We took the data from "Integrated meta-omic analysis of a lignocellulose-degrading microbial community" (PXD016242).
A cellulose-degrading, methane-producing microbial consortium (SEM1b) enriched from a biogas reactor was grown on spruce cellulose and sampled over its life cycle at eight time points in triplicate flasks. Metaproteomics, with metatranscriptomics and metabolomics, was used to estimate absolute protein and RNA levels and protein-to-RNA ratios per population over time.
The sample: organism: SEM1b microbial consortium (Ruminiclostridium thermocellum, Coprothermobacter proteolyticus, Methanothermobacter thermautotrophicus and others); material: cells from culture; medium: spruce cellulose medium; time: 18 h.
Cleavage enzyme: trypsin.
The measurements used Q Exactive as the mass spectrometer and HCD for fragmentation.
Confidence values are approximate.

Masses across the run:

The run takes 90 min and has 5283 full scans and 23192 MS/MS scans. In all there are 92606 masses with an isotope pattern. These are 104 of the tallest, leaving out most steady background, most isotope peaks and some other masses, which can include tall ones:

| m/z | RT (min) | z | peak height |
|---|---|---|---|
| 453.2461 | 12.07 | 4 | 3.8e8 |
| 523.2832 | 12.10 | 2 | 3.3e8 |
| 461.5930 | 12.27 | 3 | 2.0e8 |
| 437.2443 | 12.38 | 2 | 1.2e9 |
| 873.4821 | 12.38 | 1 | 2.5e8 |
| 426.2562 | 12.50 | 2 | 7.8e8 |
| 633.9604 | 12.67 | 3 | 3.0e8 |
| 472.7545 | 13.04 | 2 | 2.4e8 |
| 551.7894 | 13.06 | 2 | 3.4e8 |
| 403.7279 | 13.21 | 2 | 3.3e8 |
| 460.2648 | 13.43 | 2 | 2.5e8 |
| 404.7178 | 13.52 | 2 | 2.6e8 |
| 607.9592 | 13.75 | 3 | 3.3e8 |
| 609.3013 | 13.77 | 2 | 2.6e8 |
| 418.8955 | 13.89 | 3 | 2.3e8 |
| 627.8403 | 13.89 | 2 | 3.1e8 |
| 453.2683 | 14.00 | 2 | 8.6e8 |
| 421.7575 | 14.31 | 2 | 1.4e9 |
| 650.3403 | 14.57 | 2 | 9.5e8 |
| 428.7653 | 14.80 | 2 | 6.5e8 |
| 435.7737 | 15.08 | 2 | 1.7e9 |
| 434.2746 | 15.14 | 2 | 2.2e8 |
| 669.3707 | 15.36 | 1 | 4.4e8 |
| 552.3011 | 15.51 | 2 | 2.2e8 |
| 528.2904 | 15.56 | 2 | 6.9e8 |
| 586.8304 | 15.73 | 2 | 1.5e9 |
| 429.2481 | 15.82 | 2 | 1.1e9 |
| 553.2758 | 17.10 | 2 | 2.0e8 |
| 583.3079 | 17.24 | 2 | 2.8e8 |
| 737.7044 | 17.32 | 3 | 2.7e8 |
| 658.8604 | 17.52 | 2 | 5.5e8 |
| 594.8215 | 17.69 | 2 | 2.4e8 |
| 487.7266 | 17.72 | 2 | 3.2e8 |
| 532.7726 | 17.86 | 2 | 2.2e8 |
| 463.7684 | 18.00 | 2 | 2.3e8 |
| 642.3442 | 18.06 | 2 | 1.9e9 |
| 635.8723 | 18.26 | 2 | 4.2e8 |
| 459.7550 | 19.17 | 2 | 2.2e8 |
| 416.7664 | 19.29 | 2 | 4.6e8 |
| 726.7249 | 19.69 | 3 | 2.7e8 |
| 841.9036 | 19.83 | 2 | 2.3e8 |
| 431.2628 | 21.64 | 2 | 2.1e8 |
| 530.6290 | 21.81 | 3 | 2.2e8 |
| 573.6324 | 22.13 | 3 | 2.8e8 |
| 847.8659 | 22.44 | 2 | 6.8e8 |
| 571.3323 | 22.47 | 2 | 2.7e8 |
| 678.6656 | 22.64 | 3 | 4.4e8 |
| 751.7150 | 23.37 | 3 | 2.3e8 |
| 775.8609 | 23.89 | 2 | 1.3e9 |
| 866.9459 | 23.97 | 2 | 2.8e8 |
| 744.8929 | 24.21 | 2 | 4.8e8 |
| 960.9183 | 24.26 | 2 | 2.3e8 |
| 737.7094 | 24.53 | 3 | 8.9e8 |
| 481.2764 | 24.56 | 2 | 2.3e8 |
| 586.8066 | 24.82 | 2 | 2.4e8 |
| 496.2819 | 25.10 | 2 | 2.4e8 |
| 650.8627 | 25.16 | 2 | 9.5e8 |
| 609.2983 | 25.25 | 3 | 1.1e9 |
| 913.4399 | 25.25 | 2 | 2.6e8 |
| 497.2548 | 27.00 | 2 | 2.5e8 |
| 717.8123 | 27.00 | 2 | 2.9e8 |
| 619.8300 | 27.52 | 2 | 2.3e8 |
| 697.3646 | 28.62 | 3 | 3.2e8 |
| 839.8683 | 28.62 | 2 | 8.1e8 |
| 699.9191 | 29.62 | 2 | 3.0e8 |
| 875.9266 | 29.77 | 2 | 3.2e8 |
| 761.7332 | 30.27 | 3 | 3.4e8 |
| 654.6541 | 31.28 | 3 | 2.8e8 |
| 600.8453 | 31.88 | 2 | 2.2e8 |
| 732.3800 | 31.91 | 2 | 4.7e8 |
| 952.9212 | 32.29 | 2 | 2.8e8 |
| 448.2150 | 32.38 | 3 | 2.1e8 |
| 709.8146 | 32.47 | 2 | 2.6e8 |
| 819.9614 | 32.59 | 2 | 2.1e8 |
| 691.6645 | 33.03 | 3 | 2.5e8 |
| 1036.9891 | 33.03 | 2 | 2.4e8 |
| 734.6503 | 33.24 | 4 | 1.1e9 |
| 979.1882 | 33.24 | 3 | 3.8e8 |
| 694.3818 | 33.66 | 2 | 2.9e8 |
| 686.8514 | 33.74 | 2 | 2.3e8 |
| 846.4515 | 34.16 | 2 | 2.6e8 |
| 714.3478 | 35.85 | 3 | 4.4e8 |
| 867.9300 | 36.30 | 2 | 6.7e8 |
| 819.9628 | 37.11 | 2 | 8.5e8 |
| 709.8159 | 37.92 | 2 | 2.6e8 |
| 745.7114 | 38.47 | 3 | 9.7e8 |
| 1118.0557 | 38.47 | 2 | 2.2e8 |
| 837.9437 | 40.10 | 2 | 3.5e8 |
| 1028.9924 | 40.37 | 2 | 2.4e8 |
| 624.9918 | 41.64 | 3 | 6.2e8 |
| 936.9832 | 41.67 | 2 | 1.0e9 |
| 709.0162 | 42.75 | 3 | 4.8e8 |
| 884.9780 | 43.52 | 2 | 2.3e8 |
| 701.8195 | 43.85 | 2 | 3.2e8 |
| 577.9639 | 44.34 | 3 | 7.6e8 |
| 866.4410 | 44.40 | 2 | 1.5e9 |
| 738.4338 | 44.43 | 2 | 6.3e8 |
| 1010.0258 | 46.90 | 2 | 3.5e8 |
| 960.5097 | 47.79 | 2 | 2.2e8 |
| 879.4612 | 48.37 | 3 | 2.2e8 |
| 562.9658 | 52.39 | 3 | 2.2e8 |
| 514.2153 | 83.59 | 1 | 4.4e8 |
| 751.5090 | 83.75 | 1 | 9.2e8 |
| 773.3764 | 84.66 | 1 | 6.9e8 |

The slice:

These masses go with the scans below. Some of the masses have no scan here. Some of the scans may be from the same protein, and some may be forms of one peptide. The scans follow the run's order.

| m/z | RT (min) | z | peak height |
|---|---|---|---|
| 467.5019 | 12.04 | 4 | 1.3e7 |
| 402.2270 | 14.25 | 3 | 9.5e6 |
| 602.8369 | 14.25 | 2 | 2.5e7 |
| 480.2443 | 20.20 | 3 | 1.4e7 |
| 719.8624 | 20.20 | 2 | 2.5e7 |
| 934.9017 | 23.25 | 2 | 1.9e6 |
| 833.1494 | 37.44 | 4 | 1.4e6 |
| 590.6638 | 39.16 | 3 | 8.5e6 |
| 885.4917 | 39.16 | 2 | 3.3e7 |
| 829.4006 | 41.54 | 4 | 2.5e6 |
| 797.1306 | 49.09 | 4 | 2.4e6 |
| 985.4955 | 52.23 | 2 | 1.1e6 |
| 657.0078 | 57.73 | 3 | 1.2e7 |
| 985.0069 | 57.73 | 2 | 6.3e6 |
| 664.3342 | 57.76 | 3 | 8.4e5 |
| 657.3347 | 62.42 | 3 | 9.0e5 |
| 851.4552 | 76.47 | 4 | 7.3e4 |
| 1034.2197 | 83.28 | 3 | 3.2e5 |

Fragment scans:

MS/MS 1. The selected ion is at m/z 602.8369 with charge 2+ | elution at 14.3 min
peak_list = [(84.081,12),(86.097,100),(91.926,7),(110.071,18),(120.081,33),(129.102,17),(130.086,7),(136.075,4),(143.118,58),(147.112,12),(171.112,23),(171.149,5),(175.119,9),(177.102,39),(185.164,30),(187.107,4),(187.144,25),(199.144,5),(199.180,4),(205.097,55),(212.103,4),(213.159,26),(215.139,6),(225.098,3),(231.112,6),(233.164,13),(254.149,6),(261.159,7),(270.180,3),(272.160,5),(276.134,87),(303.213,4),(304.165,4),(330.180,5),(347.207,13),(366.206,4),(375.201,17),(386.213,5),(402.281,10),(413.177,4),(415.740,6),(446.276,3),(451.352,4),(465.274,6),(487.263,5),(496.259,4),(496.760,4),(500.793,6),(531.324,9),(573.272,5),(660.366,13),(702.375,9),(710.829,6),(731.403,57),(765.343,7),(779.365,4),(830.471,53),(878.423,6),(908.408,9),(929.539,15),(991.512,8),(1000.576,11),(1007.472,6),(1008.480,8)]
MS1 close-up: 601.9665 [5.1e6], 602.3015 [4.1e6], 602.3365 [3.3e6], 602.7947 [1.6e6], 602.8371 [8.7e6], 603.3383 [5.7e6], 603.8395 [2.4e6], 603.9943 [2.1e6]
Peaks accounted for: 147.11 is y1; 303.21 is y2; 402.28 is y3; 531.32 is y4; 660.37 is y5; 731.40 is y6; 366.21 is y6^2+; 830.47 is y7; 415.74 is y7^2+; 929.54 is y8; 465.27 is y8^2+; 1000.58 is y9; 500.79 is y9^2+; 205.10 is b2; 276.13 is b3; 375.20 is b4; 129.10 is y1-18; 130.09 is y1-17; 177.10 is a2; 347.21 is a4; 171.15 is VV-28 internal; 199.14 is VV internal; 270.18 is AVV internal; 84.08 is K-17 immonium; 120.08 is F immonium
Call: GFAVVAEEVRK [99%]
Source protein: Methyl-accepting chemotaxis sensory transducer (Cthe_3156, A3DK72, Acetivibrio thermocellus)
Further peaks fit a co-eluting peptide: GITISTSHVEYETPNR, charge 3, m/z 601.97; its peaks: 171.11 is b2; 175.12 is y1; 272.16 is b3; 386.21 is y3; 487.26 is y4; 779.37 is y6; 908.41 is y7; 1007.47 is y8

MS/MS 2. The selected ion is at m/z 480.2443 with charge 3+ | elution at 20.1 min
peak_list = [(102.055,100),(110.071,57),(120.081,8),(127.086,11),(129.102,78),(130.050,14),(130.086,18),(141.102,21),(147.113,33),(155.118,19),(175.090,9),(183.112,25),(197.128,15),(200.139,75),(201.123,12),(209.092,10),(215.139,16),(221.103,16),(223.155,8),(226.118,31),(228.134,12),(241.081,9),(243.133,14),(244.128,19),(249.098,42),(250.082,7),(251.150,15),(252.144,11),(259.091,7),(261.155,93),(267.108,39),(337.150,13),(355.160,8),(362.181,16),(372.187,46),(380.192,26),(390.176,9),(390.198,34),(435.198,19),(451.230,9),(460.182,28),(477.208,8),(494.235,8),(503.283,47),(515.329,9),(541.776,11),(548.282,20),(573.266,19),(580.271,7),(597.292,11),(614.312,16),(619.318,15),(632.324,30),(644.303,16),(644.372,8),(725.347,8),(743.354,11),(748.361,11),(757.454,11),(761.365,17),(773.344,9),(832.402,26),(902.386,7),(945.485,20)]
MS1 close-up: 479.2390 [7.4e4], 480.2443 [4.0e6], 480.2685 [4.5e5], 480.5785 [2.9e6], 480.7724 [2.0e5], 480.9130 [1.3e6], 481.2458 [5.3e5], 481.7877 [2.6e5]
Peaks accounted for: 147.11 is y1; 261.16 is y2; 390.20 is y3; 503.28 is y4; 252.14 is y4^2+; 632.32 is y5; 761.37 is y6; 832.40 is y7; 945.49 is y8; 541.78 is y9^2+; 228.13 is b2; 494.24 is b4; 129.10 is y1-18; 130.09 is y1-17; 244.13 is y2-17; 372.19 is y3-18; 614.31 is y5-18; 743.35 is y6-18; 597.29 is y10-18^2+; 477.21 is b4-17; 200.14 is a2; 215.14 is LE-28 internal; 223.16 is HL-28 internal; 241.08 is EE-18 internal; 243.13 is LE internal; 249.10 is EH-18 internal; 251.15 is HL internal; 259.09 is EE internal; 267.11 is EH internal; 362.18 is LEH-18 internal; 380.19 is LEH internal; 451.23 is EHLA internal; 102.06 is E immonium; 110.07 is H immonium
Call: NLEHLAEELENK [99%]
Source protein: Methyl-accepting chemotaxis sensory transducer (Cthe_3156, A3DK72, Acetivibrio thermocellus)

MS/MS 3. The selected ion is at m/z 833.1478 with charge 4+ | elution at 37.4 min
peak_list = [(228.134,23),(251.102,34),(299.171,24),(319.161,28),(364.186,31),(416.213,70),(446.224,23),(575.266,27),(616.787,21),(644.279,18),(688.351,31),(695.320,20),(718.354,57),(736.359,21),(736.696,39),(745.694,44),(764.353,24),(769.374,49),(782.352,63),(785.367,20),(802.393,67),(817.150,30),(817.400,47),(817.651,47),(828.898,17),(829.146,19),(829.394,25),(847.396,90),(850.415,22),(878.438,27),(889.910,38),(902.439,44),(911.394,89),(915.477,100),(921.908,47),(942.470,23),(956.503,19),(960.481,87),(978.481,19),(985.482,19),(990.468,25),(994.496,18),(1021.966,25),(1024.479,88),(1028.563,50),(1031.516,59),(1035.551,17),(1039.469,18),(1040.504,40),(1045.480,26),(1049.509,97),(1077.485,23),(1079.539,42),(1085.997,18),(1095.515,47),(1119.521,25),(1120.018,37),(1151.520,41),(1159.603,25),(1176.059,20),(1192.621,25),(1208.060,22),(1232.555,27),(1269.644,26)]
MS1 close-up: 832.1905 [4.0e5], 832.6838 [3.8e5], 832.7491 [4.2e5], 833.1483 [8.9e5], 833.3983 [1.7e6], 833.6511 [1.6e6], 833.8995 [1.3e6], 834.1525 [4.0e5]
Peaks accounted for: 695.32 is y5; 782.35 is y6; 911.39 is y7; 1024.48 is y8; 1095.52 is y9; 616.79 is y10^2+; 921.91 is y15^2+; 1021.97 is y17^2+; 1086.00 is y18^2+; 1151.52 is y19^2+; 1208.06 is y20^2+; 446.22 is b4; 575.27 is b5; 688.35 is b6; 802.39 is b7; 915.48 is b8; 1028.56 is b9; 1159.60 is b10; 985.48 is b17^2+; 1049.51 is b18^2+; 745.69 is b19^3+; 769.37 is b20^3+; 718.35 is y6-64; 847.40 is y7-64; 960.48 is y8-64; 1031.52 is y9-64; 889.91 is y15-64^2+; 1119.52 is y19-64^2+; 1176.06 is y20-64^2+; 299.17 is b3-18; 785.37 is b7-17; 1269.64 is b11-18; 1040.50 is b18-18^2+; 817.15 is precursor-64^4+; 828.90 is precursor-17^4+; 228.13 is IN internal; 817.40 is precursor-64^4+ isotope; 817.65 is precursor-64^4+ 2nd isotope; 829.15 is precursor-17^4+ isotope; 829.39 is precursor-17^4+ 2nd isotope; 1120.02 is y19-64^2+ isotope
Call: KSTEEINILMQSIHEESQHAIESMEIM(ox)R [50%]; alternatively KSTEEINILMQSIHEESQHAIESM(ox)EIMR [45%]
Positional isomers that this scan does not fully resolve.
Source protein: Methyl-accepting chemotaxis sensory transducer (Cthe_3156, A3DK72, Acetivibrio thermocellus)

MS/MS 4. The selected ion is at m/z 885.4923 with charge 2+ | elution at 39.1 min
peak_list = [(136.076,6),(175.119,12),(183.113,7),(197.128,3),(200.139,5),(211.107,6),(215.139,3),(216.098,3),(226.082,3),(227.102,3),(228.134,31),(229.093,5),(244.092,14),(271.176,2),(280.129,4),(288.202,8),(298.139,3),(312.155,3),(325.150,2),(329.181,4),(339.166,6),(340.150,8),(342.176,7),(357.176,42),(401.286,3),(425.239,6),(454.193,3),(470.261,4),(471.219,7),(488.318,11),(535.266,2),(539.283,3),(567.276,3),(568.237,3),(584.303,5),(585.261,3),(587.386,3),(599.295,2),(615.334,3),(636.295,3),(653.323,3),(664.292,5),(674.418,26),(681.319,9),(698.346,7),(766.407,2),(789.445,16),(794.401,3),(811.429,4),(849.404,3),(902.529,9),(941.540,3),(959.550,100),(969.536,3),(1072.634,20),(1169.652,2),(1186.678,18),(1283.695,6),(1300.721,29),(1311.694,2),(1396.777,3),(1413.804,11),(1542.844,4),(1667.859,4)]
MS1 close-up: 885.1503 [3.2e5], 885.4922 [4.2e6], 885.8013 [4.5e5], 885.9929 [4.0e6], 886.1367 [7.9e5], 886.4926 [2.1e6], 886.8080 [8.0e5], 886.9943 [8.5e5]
Peaks accounted for: 175.12 is y1; 288.20 is y2; 401.29 is y3; 488.32 is y4; 587.39 is y5; 674.42 is y6; 789.45 is y7; 902.53 is y8; 959.55 is y9; 1072.63 is y10; 1186.68 is y11; 1300.72 is y12; 1413.80 is y13; 1542.84 is y14; 228.13 is b2; 357.18 is b3; 470.26 is b4; 584.30 is b5; 698.35 is b6; 811.43 is b7; 271.18 is y2-17; 941.54 is y9-18; 1169.65 is y11-17; 1283.70 is y12-17; 1396.78 is y13-17; 211.11 is b2-17; 339.17 is b3-18; 340.15 is b3-17; 567.28 is b5-17; 681.32 is b6-17; 794.40 is b7-17; 200.14 is a2; 329.18 is a3; 216.10 is NE-28 internal; 226.08 is NE-18 internal; 229.09 is NN internal; 244.09 is NE internal; 342.18 is LNN internal; 471.22 is NELN internal
Call: INELNNIGLDSVSILR [99%]
Source protein: Methyl-accepting chemotaxis sensory transducer (Cthe_3156, A3DK72, Acetivibrio thermocellus)

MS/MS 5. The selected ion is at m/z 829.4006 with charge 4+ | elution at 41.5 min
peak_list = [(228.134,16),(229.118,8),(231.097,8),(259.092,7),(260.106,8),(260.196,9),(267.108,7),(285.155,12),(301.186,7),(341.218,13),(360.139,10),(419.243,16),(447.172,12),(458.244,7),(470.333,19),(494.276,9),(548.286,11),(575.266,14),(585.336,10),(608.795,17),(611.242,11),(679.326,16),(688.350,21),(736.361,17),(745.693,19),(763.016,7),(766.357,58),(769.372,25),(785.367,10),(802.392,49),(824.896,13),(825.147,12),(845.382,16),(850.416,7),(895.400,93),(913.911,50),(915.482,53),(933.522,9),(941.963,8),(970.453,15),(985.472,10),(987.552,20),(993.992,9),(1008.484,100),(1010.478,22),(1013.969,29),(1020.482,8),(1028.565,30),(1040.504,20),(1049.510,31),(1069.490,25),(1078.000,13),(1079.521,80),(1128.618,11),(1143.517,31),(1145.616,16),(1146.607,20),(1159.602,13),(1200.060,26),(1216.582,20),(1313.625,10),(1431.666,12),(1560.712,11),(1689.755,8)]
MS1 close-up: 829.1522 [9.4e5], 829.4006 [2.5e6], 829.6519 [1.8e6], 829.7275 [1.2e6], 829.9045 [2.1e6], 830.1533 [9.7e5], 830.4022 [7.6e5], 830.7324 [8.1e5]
Peaks accounted for: 419.24 is y3; 548.29 is y4; 679.33 is y5; 766.36 is y6; 895.40 is y7; 1008.48 is y8; 1079.52 is y9; 1216.58 is y10; 608.80 is y10^2+; 1431.67 is y12; 1560.71 is y13; 1689.76 is y14; 845.38 is y14^2+; 913.91 is y15^2+; 970.45 is y16^2+; 1013.97 is y17^2+; 1078.00 is y18^2+; 1143.52 is y19^2+; 1200.06 is y20^2+; 1313.63 is y22^2+; 575.27 is b5; 688.35 is b6; 802.39 is b7; 915.48 is b8; 458.24 is b8^2+; 1028.57 is b9; 1159.60 is b10; 941.96 is b16^2+; 985.47 is b17^2+; 1049.51 is b18^2+; 745.69 is b19^3+; 769.37 is b20^3+; 1069.49 is y18-17^2+; 785.37 is b7-17; 1040.50 is b18-18^2+; 824.90 is precursor-17^4+; 228.13 is IN internal; 231.10 is TE internal; 259.09 is EE internal; 260.11 is MQ internal; 267.11 is HE internal; 341.22 is INI internal; 360.14 is TEE internal; 447.17 is STEE internal; 825.15 is precursor-17^4+ isotope
Call: KSTEEINILMQSIHEESQHAIESMEIMR as its M+1 isotope [99%]
Source protein: Methyl-accepting chemotaxis sensory transducer (Cthe_3156, A3DK72, Acetivibrio thermocellus)

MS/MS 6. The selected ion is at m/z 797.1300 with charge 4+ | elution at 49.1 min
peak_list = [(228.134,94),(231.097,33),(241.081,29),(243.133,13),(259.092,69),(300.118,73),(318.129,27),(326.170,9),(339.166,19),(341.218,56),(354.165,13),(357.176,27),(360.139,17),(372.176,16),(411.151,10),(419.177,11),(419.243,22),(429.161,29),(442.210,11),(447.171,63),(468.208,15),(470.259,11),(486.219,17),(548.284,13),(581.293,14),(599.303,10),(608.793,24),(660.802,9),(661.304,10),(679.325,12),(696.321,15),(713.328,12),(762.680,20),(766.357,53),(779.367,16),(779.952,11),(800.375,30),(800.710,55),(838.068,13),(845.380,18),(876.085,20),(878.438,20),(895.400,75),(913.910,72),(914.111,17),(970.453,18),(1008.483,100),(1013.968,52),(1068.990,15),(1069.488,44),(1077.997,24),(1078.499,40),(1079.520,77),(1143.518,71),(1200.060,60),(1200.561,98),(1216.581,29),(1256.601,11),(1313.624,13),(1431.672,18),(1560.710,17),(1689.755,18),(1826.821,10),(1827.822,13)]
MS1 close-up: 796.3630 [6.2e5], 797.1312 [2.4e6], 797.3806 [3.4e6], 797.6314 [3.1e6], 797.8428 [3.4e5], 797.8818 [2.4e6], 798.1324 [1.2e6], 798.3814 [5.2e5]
Peaks accounted for: 419.24 is y3; 548.28 is y4; 679.33 is y5; 766.36 is y6; 895.40 is y7; 1008.48 is y8; 1079.52 is y9; 1216.58 is y10; 608.79 is y10^2+; 1431.67 is y12; 1560.71 is y13; 1689.76 is y14; 845.38 is y14^2+; 1826.82 is y15; 913.91 is y15^2+; 970.45 is y16^2+; 1013.97 is y17^2+; 1078.00 is y18^2+; 1143.52 is y19^2+; 762.68 is y19^3+; 1200.06 is y20^2+; 800.38 is y20^3+; 1256.60 is y21^2+; 838.07 is y21^3+; 1313.62 is y22^2+; 876.09 is y22^3+; 318.13 is b3; 447.17 is b4; 1068.99 is y18-18^2+; 1069.49 is y18-17^2+; 300.12 is b3-18; 429.16 is b4-18; 419.18 is a4; 228.13 is IN internal; 231.10 is TE internal; 241.08 is EE-18 internal; 243.13 is EI internal; 259.09 is EE internal; 339.17 is EIN-18 internal; 341.22 is INI internal; 354.17 is EEI-18 internal; 357.18 is EIN internal; 360.14 is TEE internal; 372.18 is EEI internal; 470.26 is EINI internal; 486.22 is EEIN internal; 800.71 is y20^3+ isotope; 1078.50 is y18^2+ isotope; 1200.56 is y20^2+ isotope; 1827.82 is y15 isotope
Call: STEEINILMQSIHEESQHAIESMEIMR [99%]
Source protein: Methyl-accepting chemotaxis sensory transducer (Cthe_3156, A3DK72, Acetivibrio thermocellus)

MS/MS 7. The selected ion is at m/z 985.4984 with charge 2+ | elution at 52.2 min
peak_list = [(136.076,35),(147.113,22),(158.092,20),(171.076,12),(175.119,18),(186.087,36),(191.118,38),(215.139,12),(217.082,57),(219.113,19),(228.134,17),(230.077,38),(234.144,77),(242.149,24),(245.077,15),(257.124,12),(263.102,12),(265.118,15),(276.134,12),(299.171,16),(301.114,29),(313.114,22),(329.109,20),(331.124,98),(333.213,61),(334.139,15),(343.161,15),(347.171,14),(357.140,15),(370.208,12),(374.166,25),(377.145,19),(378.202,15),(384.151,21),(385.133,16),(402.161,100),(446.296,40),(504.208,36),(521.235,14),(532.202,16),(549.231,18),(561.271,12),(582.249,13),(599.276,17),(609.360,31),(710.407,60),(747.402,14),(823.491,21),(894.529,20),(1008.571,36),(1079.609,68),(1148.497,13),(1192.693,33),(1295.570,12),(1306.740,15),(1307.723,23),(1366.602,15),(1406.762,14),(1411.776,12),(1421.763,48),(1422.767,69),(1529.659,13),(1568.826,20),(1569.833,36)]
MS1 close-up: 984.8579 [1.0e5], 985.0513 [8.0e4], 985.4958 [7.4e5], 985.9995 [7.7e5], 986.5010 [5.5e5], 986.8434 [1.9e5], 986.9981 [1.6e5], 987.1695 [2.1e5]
Peaks accounted for: 147.11 is y1; 234.14 is y2; 333.21 is y3; 446.30 is y4; 609.36 is y5; 710.41 is y6; 823.49 is y7; 894.53 is y8; 1008.57 is y9; 1079.61 is y10; 1192.69 is y11; 1306.74 is y12; 1421.76 is y13; 1568.83 is y14; 217.08 is b2; 331.12 is b3; 402.16 is b4; 549.23 is b5; 313.11 is b3-18; 384.15 is b4-18; 385.13 is b4-17; 532.20 is b5-17; 374.17 is a4; 521.24 is a5; 158.09 is NA-28 internal; 186.09 is NA internal; 191.12 is AF-28 internal; 215.14 is IT internal; 219.11 is AF internal; 228.13 is NI internal; 230.08 is DN internal; 257.12 is ANA internal; 263.10 is FN(deam) internal; 265.12 is TY internal; 299.17 is NIA internal; 301.11 is DNA internal; 334.14 is AFN(deam) internal; 343.16 is N(deam)NI internal; 370.21 is IANA internal; 377.15 is FN(deam)N internal; 378.20 is ITY internal; 136.08 is Y immonium; 1422.77 is y13 isotope; 1569.83 is y14 isotope
Call: TDNAFN(deam)NIANAITYIVSK [55%]; alternatively TDNAFNN(deam)IANAITYIVSK [45%]
Positional isomers that this scan does not fully resolve.
Source protein: Methyl-accepting chemotaxis sensory transducer (Cthe_3156, A3DK72, Acetivibrio thermocellus)

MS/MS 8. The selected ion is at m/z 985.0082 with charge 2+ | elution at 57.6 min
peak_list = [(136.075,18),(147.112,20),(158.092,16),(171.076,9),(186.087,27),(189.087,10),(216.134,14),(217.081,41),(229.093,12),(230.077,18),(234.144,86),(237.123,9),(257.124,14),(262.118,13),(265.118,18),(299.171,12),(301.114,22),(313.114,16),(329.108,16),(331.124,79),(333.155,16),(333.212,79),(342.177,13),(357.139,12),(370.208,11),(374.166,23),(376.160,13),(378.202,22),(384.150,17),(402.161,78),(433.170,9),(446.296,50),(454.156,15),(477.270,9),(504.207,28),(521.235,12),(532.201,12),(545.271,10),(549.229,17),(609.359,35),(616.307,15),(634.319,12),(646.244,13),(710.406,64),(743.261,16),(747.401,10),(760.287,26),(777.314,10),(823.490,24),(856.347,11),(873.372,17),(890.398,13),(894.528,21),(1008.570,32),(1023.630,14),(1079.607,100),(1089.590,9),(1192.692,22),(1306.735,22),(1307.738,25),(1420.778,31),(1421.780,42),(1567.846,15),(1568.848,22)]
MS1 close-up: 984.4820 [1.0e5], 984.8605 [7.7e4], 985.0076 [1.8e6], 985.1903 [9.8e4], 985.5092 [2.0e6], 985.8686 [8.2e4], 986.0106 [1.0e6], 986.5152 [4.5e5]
Peaks accounted for: 147.11 is y1; 234.14 is y2; 333.21 is y3; 446.30 is y4; 609.36 is y5; 710.41 is y6; 823.49 is y7; 894.53 is y8; 1008.57 is y9; 1079.61 is y10; 1192.69 is y11; 1306.74 is y12; 1420.78 is y13; 1567.85 is y14; 217.08 is b2; 331.12 is b3; 402.16 is b4; 549.23 is b5; 777.31 is b7; 890.40 is b8; 216.13 is y2-18; 313.11 is b3-18; 384.15 is b4-18; 532.20 is b5-17; 646.24 is b6-17; 760.29 is b7-17; 873.37 is b8-17; 189.09 is a2; 374.17 is a4; 521.24 is a5; 158.09 is NA-28 internal; 186.09 is NA internal; 229.09 is NN internal; 230.08 is DN internal; 237.12 is TY-28 internal; 257.12 is ANA internal; 262.12 is FN internal; 265.12 is TY internal; 299.17 is NIA internal; 301.11 is DNA internal; 333.16 is NAF internal; 342.18 is NNI internal; 370.21 is IANA internal; 376.16 is FNN internal; 378.20 is ITY internal; 477.27 is TYIV internal; 136.08 is Y immonium; 1307.74 is y12 isotope; 1421.78 is y13 isotope; 1568.85 is y14 isotope
Call: TDNAFNNIANAITYIVSK [99%]
Source protein: Methyl-accepting chemotaxis sensory transducer (Cthe_3156, A3DK72, Acetivibrio thermocellus)

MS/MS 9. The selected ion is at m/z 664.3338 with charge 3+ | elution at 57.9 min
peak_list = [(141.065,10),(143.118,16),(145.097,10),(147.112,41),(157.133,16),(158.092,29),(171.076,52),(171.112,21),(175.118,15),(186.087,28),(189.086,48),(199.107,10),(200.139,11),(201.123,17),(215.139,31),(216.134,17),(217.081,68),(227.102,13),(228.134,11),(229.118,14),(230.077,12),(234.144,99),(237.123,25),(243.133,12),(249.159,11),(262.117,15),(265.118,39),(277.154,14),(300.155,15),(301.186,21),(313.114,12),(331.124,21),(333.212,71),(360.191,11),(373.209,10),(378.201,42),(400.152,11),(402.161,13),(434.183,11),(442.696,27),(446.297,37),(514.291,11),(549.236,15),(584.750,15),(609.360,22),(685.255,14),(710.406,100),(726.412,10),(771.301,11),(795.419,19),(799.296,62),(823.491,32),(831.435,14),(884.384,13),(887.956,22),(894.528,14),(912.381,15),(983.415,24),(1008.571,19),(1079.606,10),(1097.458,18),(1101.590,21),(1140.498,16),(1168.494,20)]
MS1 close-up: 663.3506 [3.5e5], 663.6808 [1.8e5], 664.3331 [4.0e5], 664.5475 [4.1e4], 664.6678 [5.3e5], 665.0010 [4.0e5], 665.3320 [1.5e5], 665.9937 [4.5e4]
Peaks accounted for: no assignments
Call: unidentified

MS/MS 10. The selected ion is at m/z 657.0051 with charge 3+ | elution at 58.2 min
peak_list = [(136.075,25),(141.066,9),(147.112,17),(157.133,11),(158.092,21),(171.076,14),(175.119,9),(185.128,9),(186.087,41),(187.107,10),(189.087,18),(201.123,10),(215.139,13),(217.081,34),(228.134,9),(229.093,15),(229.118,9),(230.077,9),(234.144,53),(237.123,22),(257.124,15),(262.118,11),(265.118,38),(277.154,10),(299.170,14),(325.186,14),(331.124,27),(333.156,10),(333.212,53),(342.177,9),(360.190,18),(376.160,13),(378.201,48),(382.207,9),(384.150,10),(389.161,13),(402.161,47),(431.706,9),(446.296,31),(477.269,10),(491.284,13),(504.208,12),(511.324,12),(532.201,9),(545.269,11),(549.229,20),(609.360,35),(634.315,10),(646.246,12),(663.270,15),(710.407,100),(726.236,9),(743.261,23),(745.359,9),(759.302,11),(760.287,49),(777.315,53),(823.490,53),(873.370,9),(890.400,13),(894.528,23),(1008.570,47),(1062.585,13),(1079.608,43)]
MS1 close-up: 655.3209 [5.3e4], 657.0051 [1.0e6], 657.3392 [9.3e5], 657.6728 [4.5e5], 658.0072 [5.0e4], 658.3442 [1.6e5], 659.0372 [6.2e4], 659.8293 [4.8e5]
Same neutral mass as scan 8, at another charge. Shared peaks include that scan's y3, y4, y5, y6, y7, y8, y9 and y10.
Peaks accounted for: 147.11 is y1; 234.14 is y2; 333.21 is y3; 446.30 is y4; 609.36 is y5; 710.41 is y6; 823.49 is y7; 894.53 is y8; 1008.57 is y9; 1079.61 is y10; 217.08 is b2; 331.12 is b3; 402.16 is b4; 549.23 is b5; 663.27 is b6; 777.32 is b7; 890.40 is b8; 215.14 is y4-17^2+; 1062.59 is y10-17; 384.15 is b4-18; 532.20 is b5-17; 646.25 is b6-17; 759.30 is b7-18; 760.29 is b7-17; 873.37 is b8-17; 189.09 is a2; 157.13 is IA-28 internal; 158.09 is NA-28 internal; 185.13 is IA internal; 186.09 is NA internal; 187.11 is VS internal; 228.13 is NI internal; 229.09 is NN internal; 230.08 is DN internal; 237.12 is TY-28 internal; 257.12 is ANA internal; 262.12 is FN internal; 265.12 is TY internal; 277.15 is YI internal; 299.17 is NIA internal; 333.16 is NAF internal; 342.18 is NNI internal; 360.19 is ITY-18 internal; 376.16 is FNN internal; 378.20 is ITY internal; 477.27 is TYIV internal; 491.28 is ITYI internal; 136.08 is Y immonium
Call: TDNAFNNIANAITYIVSK [99%]
Source protein: Methyl-accepting chemotaxis sensory transducer (Cthe_3156, A3DK72, Acetivibrio thermocellus)

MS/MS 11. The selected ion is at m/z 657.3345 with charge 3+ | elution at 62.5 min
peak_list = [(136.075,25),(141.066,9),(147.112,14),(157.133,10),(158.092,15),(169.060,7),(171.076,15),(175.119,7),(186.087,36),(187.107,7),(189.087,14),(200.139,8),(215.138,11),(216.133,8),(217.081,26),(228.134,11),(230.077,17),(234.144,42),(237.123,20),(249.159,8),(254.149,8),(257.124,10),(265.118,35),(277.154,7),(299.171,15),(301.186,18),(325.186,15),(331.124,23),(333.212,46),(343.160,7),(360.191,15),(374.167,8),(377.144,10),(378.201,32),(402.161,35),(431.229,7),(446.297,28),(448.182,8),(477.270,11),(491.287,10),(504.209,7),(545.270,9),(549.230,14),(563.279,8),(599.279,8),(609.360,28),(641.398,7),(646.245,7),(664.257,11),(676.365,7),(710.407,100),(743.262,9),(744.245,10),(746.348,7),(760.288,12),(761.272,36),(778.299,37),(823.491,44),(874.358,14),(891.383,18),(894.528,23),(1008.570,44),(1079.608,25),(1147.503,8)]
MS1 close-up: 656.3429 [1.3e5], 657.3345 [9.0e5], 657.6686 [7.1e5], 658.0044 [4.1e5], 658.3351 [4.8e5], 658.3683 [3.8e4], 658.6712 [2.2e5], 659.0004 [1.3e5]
Relative to scan 8, this peptide measures about 0.98 Da heavier. Shared peaks include scan 8's y3, y4, y5, y6, y7, y8, y9 and y10. Shifted by that mass: that scan's b7 to 778.30, b8 to 891.38.
Peaks accounted for: 147.11 is y1; 234.14 is y2; 333.21 is y3; 446.30 is y4; 609.36 is y5; 710.41 is y6; 823.49 is y7; 894.53 is y8; 1008.57 is y9; 1079.61 is y10; 217.08 is b2; 331.12 is b3; 402.16 is b4; 549.23 is b5; 664.26 is b6; 778.30 is b7; 891.38 is b8; 1147.50 is b11; 216.13 is y2-18; 215.14 is y4-17^2+; 646.25 is b6-18; 760.29 is b7-18; 761.27 is b7-17; 874.36 is b8-17; 189.09 is a2; 374.17 is a4; 158.09 is NA-28 internal; 186.09 is NA internal; 187.11 is VS internal; 200.14 is NI-28 internal; 228.13 is NI internal; 230.08 is DN internal; 237.12 is TY-28 internal; 249.16 is YI-28 internal; 257.12 is ANA internal; 265.12 is TY internal; 277.15 is YI internal; 299.17 is NIA internal; 343.16 is N(deam)NI internal; 360.19 is ITY-18 internal; 377.14 is FN(deam)N internal; 378.20 is ITY internal; 448.18 is DNAF internal; 477.27 is TYIV internal; 491.29 is ITYI internal; 136.08 is Y immonium
Call: TDNAFN(deam)NIANAITYIVSK [90%]; alternatively TDNAFNN(deam)IANAITYIVSK [5%]
Positional isomers that this scan does not fully resolve.
Source protein: Methyl-accepting chemotaxis sensory transducer (Cthe_3156, A3DK72, Acetivibrio thermocellus)

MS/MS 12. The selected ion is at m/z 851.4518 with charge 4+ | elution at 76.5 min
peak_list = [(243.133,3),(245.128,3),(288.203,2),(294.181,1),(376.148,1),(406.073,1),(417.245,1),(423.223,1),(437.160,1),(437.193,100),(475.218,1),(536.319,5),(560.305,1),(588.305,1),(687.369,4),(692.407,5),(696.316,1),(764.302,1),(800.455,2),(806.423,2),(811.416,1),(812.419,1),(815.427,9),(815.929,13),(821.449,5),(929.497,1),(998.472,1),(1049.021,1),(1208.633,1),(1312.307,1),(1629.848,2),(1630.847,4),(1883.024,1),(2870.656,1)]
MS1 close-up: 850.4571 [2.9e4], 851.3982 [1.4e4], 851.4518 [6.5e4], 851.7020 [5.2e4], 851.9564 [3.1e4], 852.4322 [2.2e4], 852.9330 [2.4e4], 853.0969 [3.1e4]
Peaks accounted for: 288.20 is y2; 536.32 is y4; 692.41 is y6; 821.45 is y7; 1629.85 is y15; 815.43 is y15^2+; 243.13 is b2; 929.50 is b8; 806.42 is y15-18^2+; 812.42 is b7-18; 815.93 is y15^2+ isotope; 1630.85 is y15 isotope
Call: EIPYDVLVLATGGSPFIPPVEGTDLEGVFTIR as its M+1 isotope [60%]
Source protein: FAD-dependent oxidoreductase (HA285_00170, A0A7J4MTF4, Methanothermobacter thermautotrophicus), if the peptide is right

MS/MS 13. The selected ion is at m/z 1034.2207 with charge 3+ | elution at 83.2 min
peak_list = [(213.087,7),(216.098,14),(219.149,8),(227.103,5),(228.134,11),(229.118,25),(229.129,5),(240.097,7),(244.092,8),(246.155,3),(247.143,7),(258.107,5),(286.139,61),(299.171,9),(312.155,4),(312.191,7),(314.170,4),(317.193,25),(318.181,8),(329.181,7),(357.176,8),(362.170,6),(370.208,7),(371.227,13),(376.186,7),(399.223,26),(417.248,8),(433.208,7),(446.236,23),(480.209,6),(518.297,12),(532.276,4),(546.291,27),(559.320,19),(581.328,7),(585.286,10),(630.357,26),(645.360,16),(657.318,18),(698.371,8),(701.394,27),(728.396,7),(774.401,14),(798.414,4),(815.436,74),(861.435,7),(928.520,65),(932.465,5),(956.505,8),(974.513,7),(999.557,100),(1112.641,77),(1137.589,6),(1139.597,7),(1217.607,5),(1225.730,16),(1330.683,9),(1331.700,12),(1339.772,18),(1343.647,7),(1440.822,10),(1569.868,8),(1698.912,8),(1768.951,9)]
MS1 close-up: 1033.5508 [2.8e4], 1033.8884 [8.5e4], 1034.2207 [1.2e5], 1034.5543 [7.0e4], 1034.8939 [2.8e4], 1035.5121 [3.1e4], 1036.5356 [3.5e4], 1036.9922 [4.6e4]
Peaks accounted for: 246.16 is y2; 317.19 is y3; 446.24 is y4; 559.32 is y5; 630.36 is y6; 701.39 is y7; 815.44 is y8; 928.52 is y9; 999.56 is y10; 1112.64 is y11; 1225.73 is y12; 1339.77 is y13; 1440.82 is y14; 1768.95 is y17; 229.12 is b2; 286.14 is b3; 399.22 is b4; 546.29 is b5; 645.36 is b6; 774.40 is b7; 861.44 is b8; 974.51 is b9; 1217.61 is b11; 1330.68 is b12; 229.13 is y2-17; 798.41 is y8-17; 956.51 is b9-18; 371.23 is a4; 518.30 is a5; 216.10 is TN internal; 219.15 is FV-28 internal; 228.13 is NI internal; 240.10 is EQ-18 internal; 244.09 is EN internal; 247.14 is FV internal; 258.11 is EQ internal; 299.17 is NIA internal; 314.17 is IAE internal; 318.18 is GLF internal; 329.18 is TNL internal; 357.18 is IEN internal; 370.21 is ALNA internal; 376.19 is FVE internal; 417.25 is GLFV internal
Call: DIGLFVESIENIAEQTNLLALNAAIEAAR as its M+2 isotope [98%]
Source protein: Methyl-accepting chemotaxis sensory transducer (Cthe_3156, A3DK72, Acetivibrio thermocellus)

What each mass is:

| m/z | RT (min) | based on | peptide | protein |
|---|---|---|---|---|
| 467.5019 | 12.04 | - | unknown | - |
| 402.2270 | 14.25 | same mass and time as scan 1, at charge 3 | GFAVVAEEVRK | Methyl-accepting chemotaxis sensory transducer (A3DK72) |
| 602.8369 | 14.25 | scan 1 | GFAVVAEEVRK | Methyl-accepting chemotaxis sensory transducer (A3DK72) |
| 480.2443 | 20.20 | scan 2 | NLEHLAEELENK | Methyl-accepting chemotaxis sensory transducer (A3DK72) |
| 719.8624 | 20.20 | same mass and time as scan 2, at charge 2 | NLEHLAEELENK | Methyl-accepting chemotaxis sensory transducer (A3DK72) |
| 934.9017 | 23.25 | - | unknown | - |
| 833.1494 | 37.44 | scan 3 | KSTEEINILMQSIHEESQHAIESMEIM(ox)R (site uncertain) | Methyl-accepting chemotaxis sensory transducer (A3DK72) |
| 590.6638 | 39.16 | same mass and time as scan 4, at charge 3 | INELNNIGLDSVSILR | Methyl-accepting chemotaxis sensory transducer (A3DK72) |
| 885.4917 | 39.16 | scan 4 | INELNNIGLDSVSILR | Methyl-accepting chemotaxis sensory transducer (A3DK72) |
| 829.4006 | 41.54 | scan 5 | KSTEEINILMQSIHEESQHAIESMEIMR as its M+1 isotope | Methyl-accepting chemotaxis sensory transducer (A3DK72) |
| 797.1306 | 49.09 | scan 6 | STEEINILMQSIHEESQHAIESMEIMR | Methyl-accepting chemotaxis sensory transducer (A3DK72) |
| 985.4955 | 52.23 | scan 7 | TDNAFN(deam)NIANAITYIVSK (site uncertain) | Methyl-accepting chemotaxis sensory transducer (A3DK72) |
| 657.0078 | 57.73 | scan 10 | TDNAFNNIANAITYIVSK | Methyl-accepting chemotaxis sensory transducer (A3DK72) |
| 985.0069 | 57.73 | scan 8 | TDNAFNNIANAITYIVSK | Methyl-accepting chemotaxis sensory transducer (A3DK72) |
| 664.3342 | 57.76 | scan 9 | unknown | - |
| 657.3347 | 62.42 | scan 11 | TDNAFN(deam)NIANAITYIVSK (site uncertain) | Methyl-accepting chemotaxis sensory transducer (A3DK72) |
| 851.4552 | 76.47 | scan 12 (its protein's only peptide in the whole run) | EIPYDVLVLATGGSPFIPPVEGTDLEGVFTIR as its M+1 isotope (uncertain) | FAD-dependent oxidoreductase (A0A7J4MTF4), if the peptide is right (rests on one peptide) |
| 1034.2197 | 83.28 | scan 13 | DIGLFVESIENIAEQTNLLALNAAIEAAR as its M+2 isotope | Methyl-accepting chemotaxis sensory transducer (A3DK72) |

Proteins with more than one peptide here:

- Scans 1, 2, 3, 4, 5, 6, 7, 8, 10, 11 and 13: 7 peptides of Methyl-accepting chemotaxis sensory transducer (Cthe_3156, A3DK72, Acetivibrio thermocellus). These scans cover residues 189-204, 230-258, 265-275, 282-309, 322-339 and 398-409 of its 416 residues.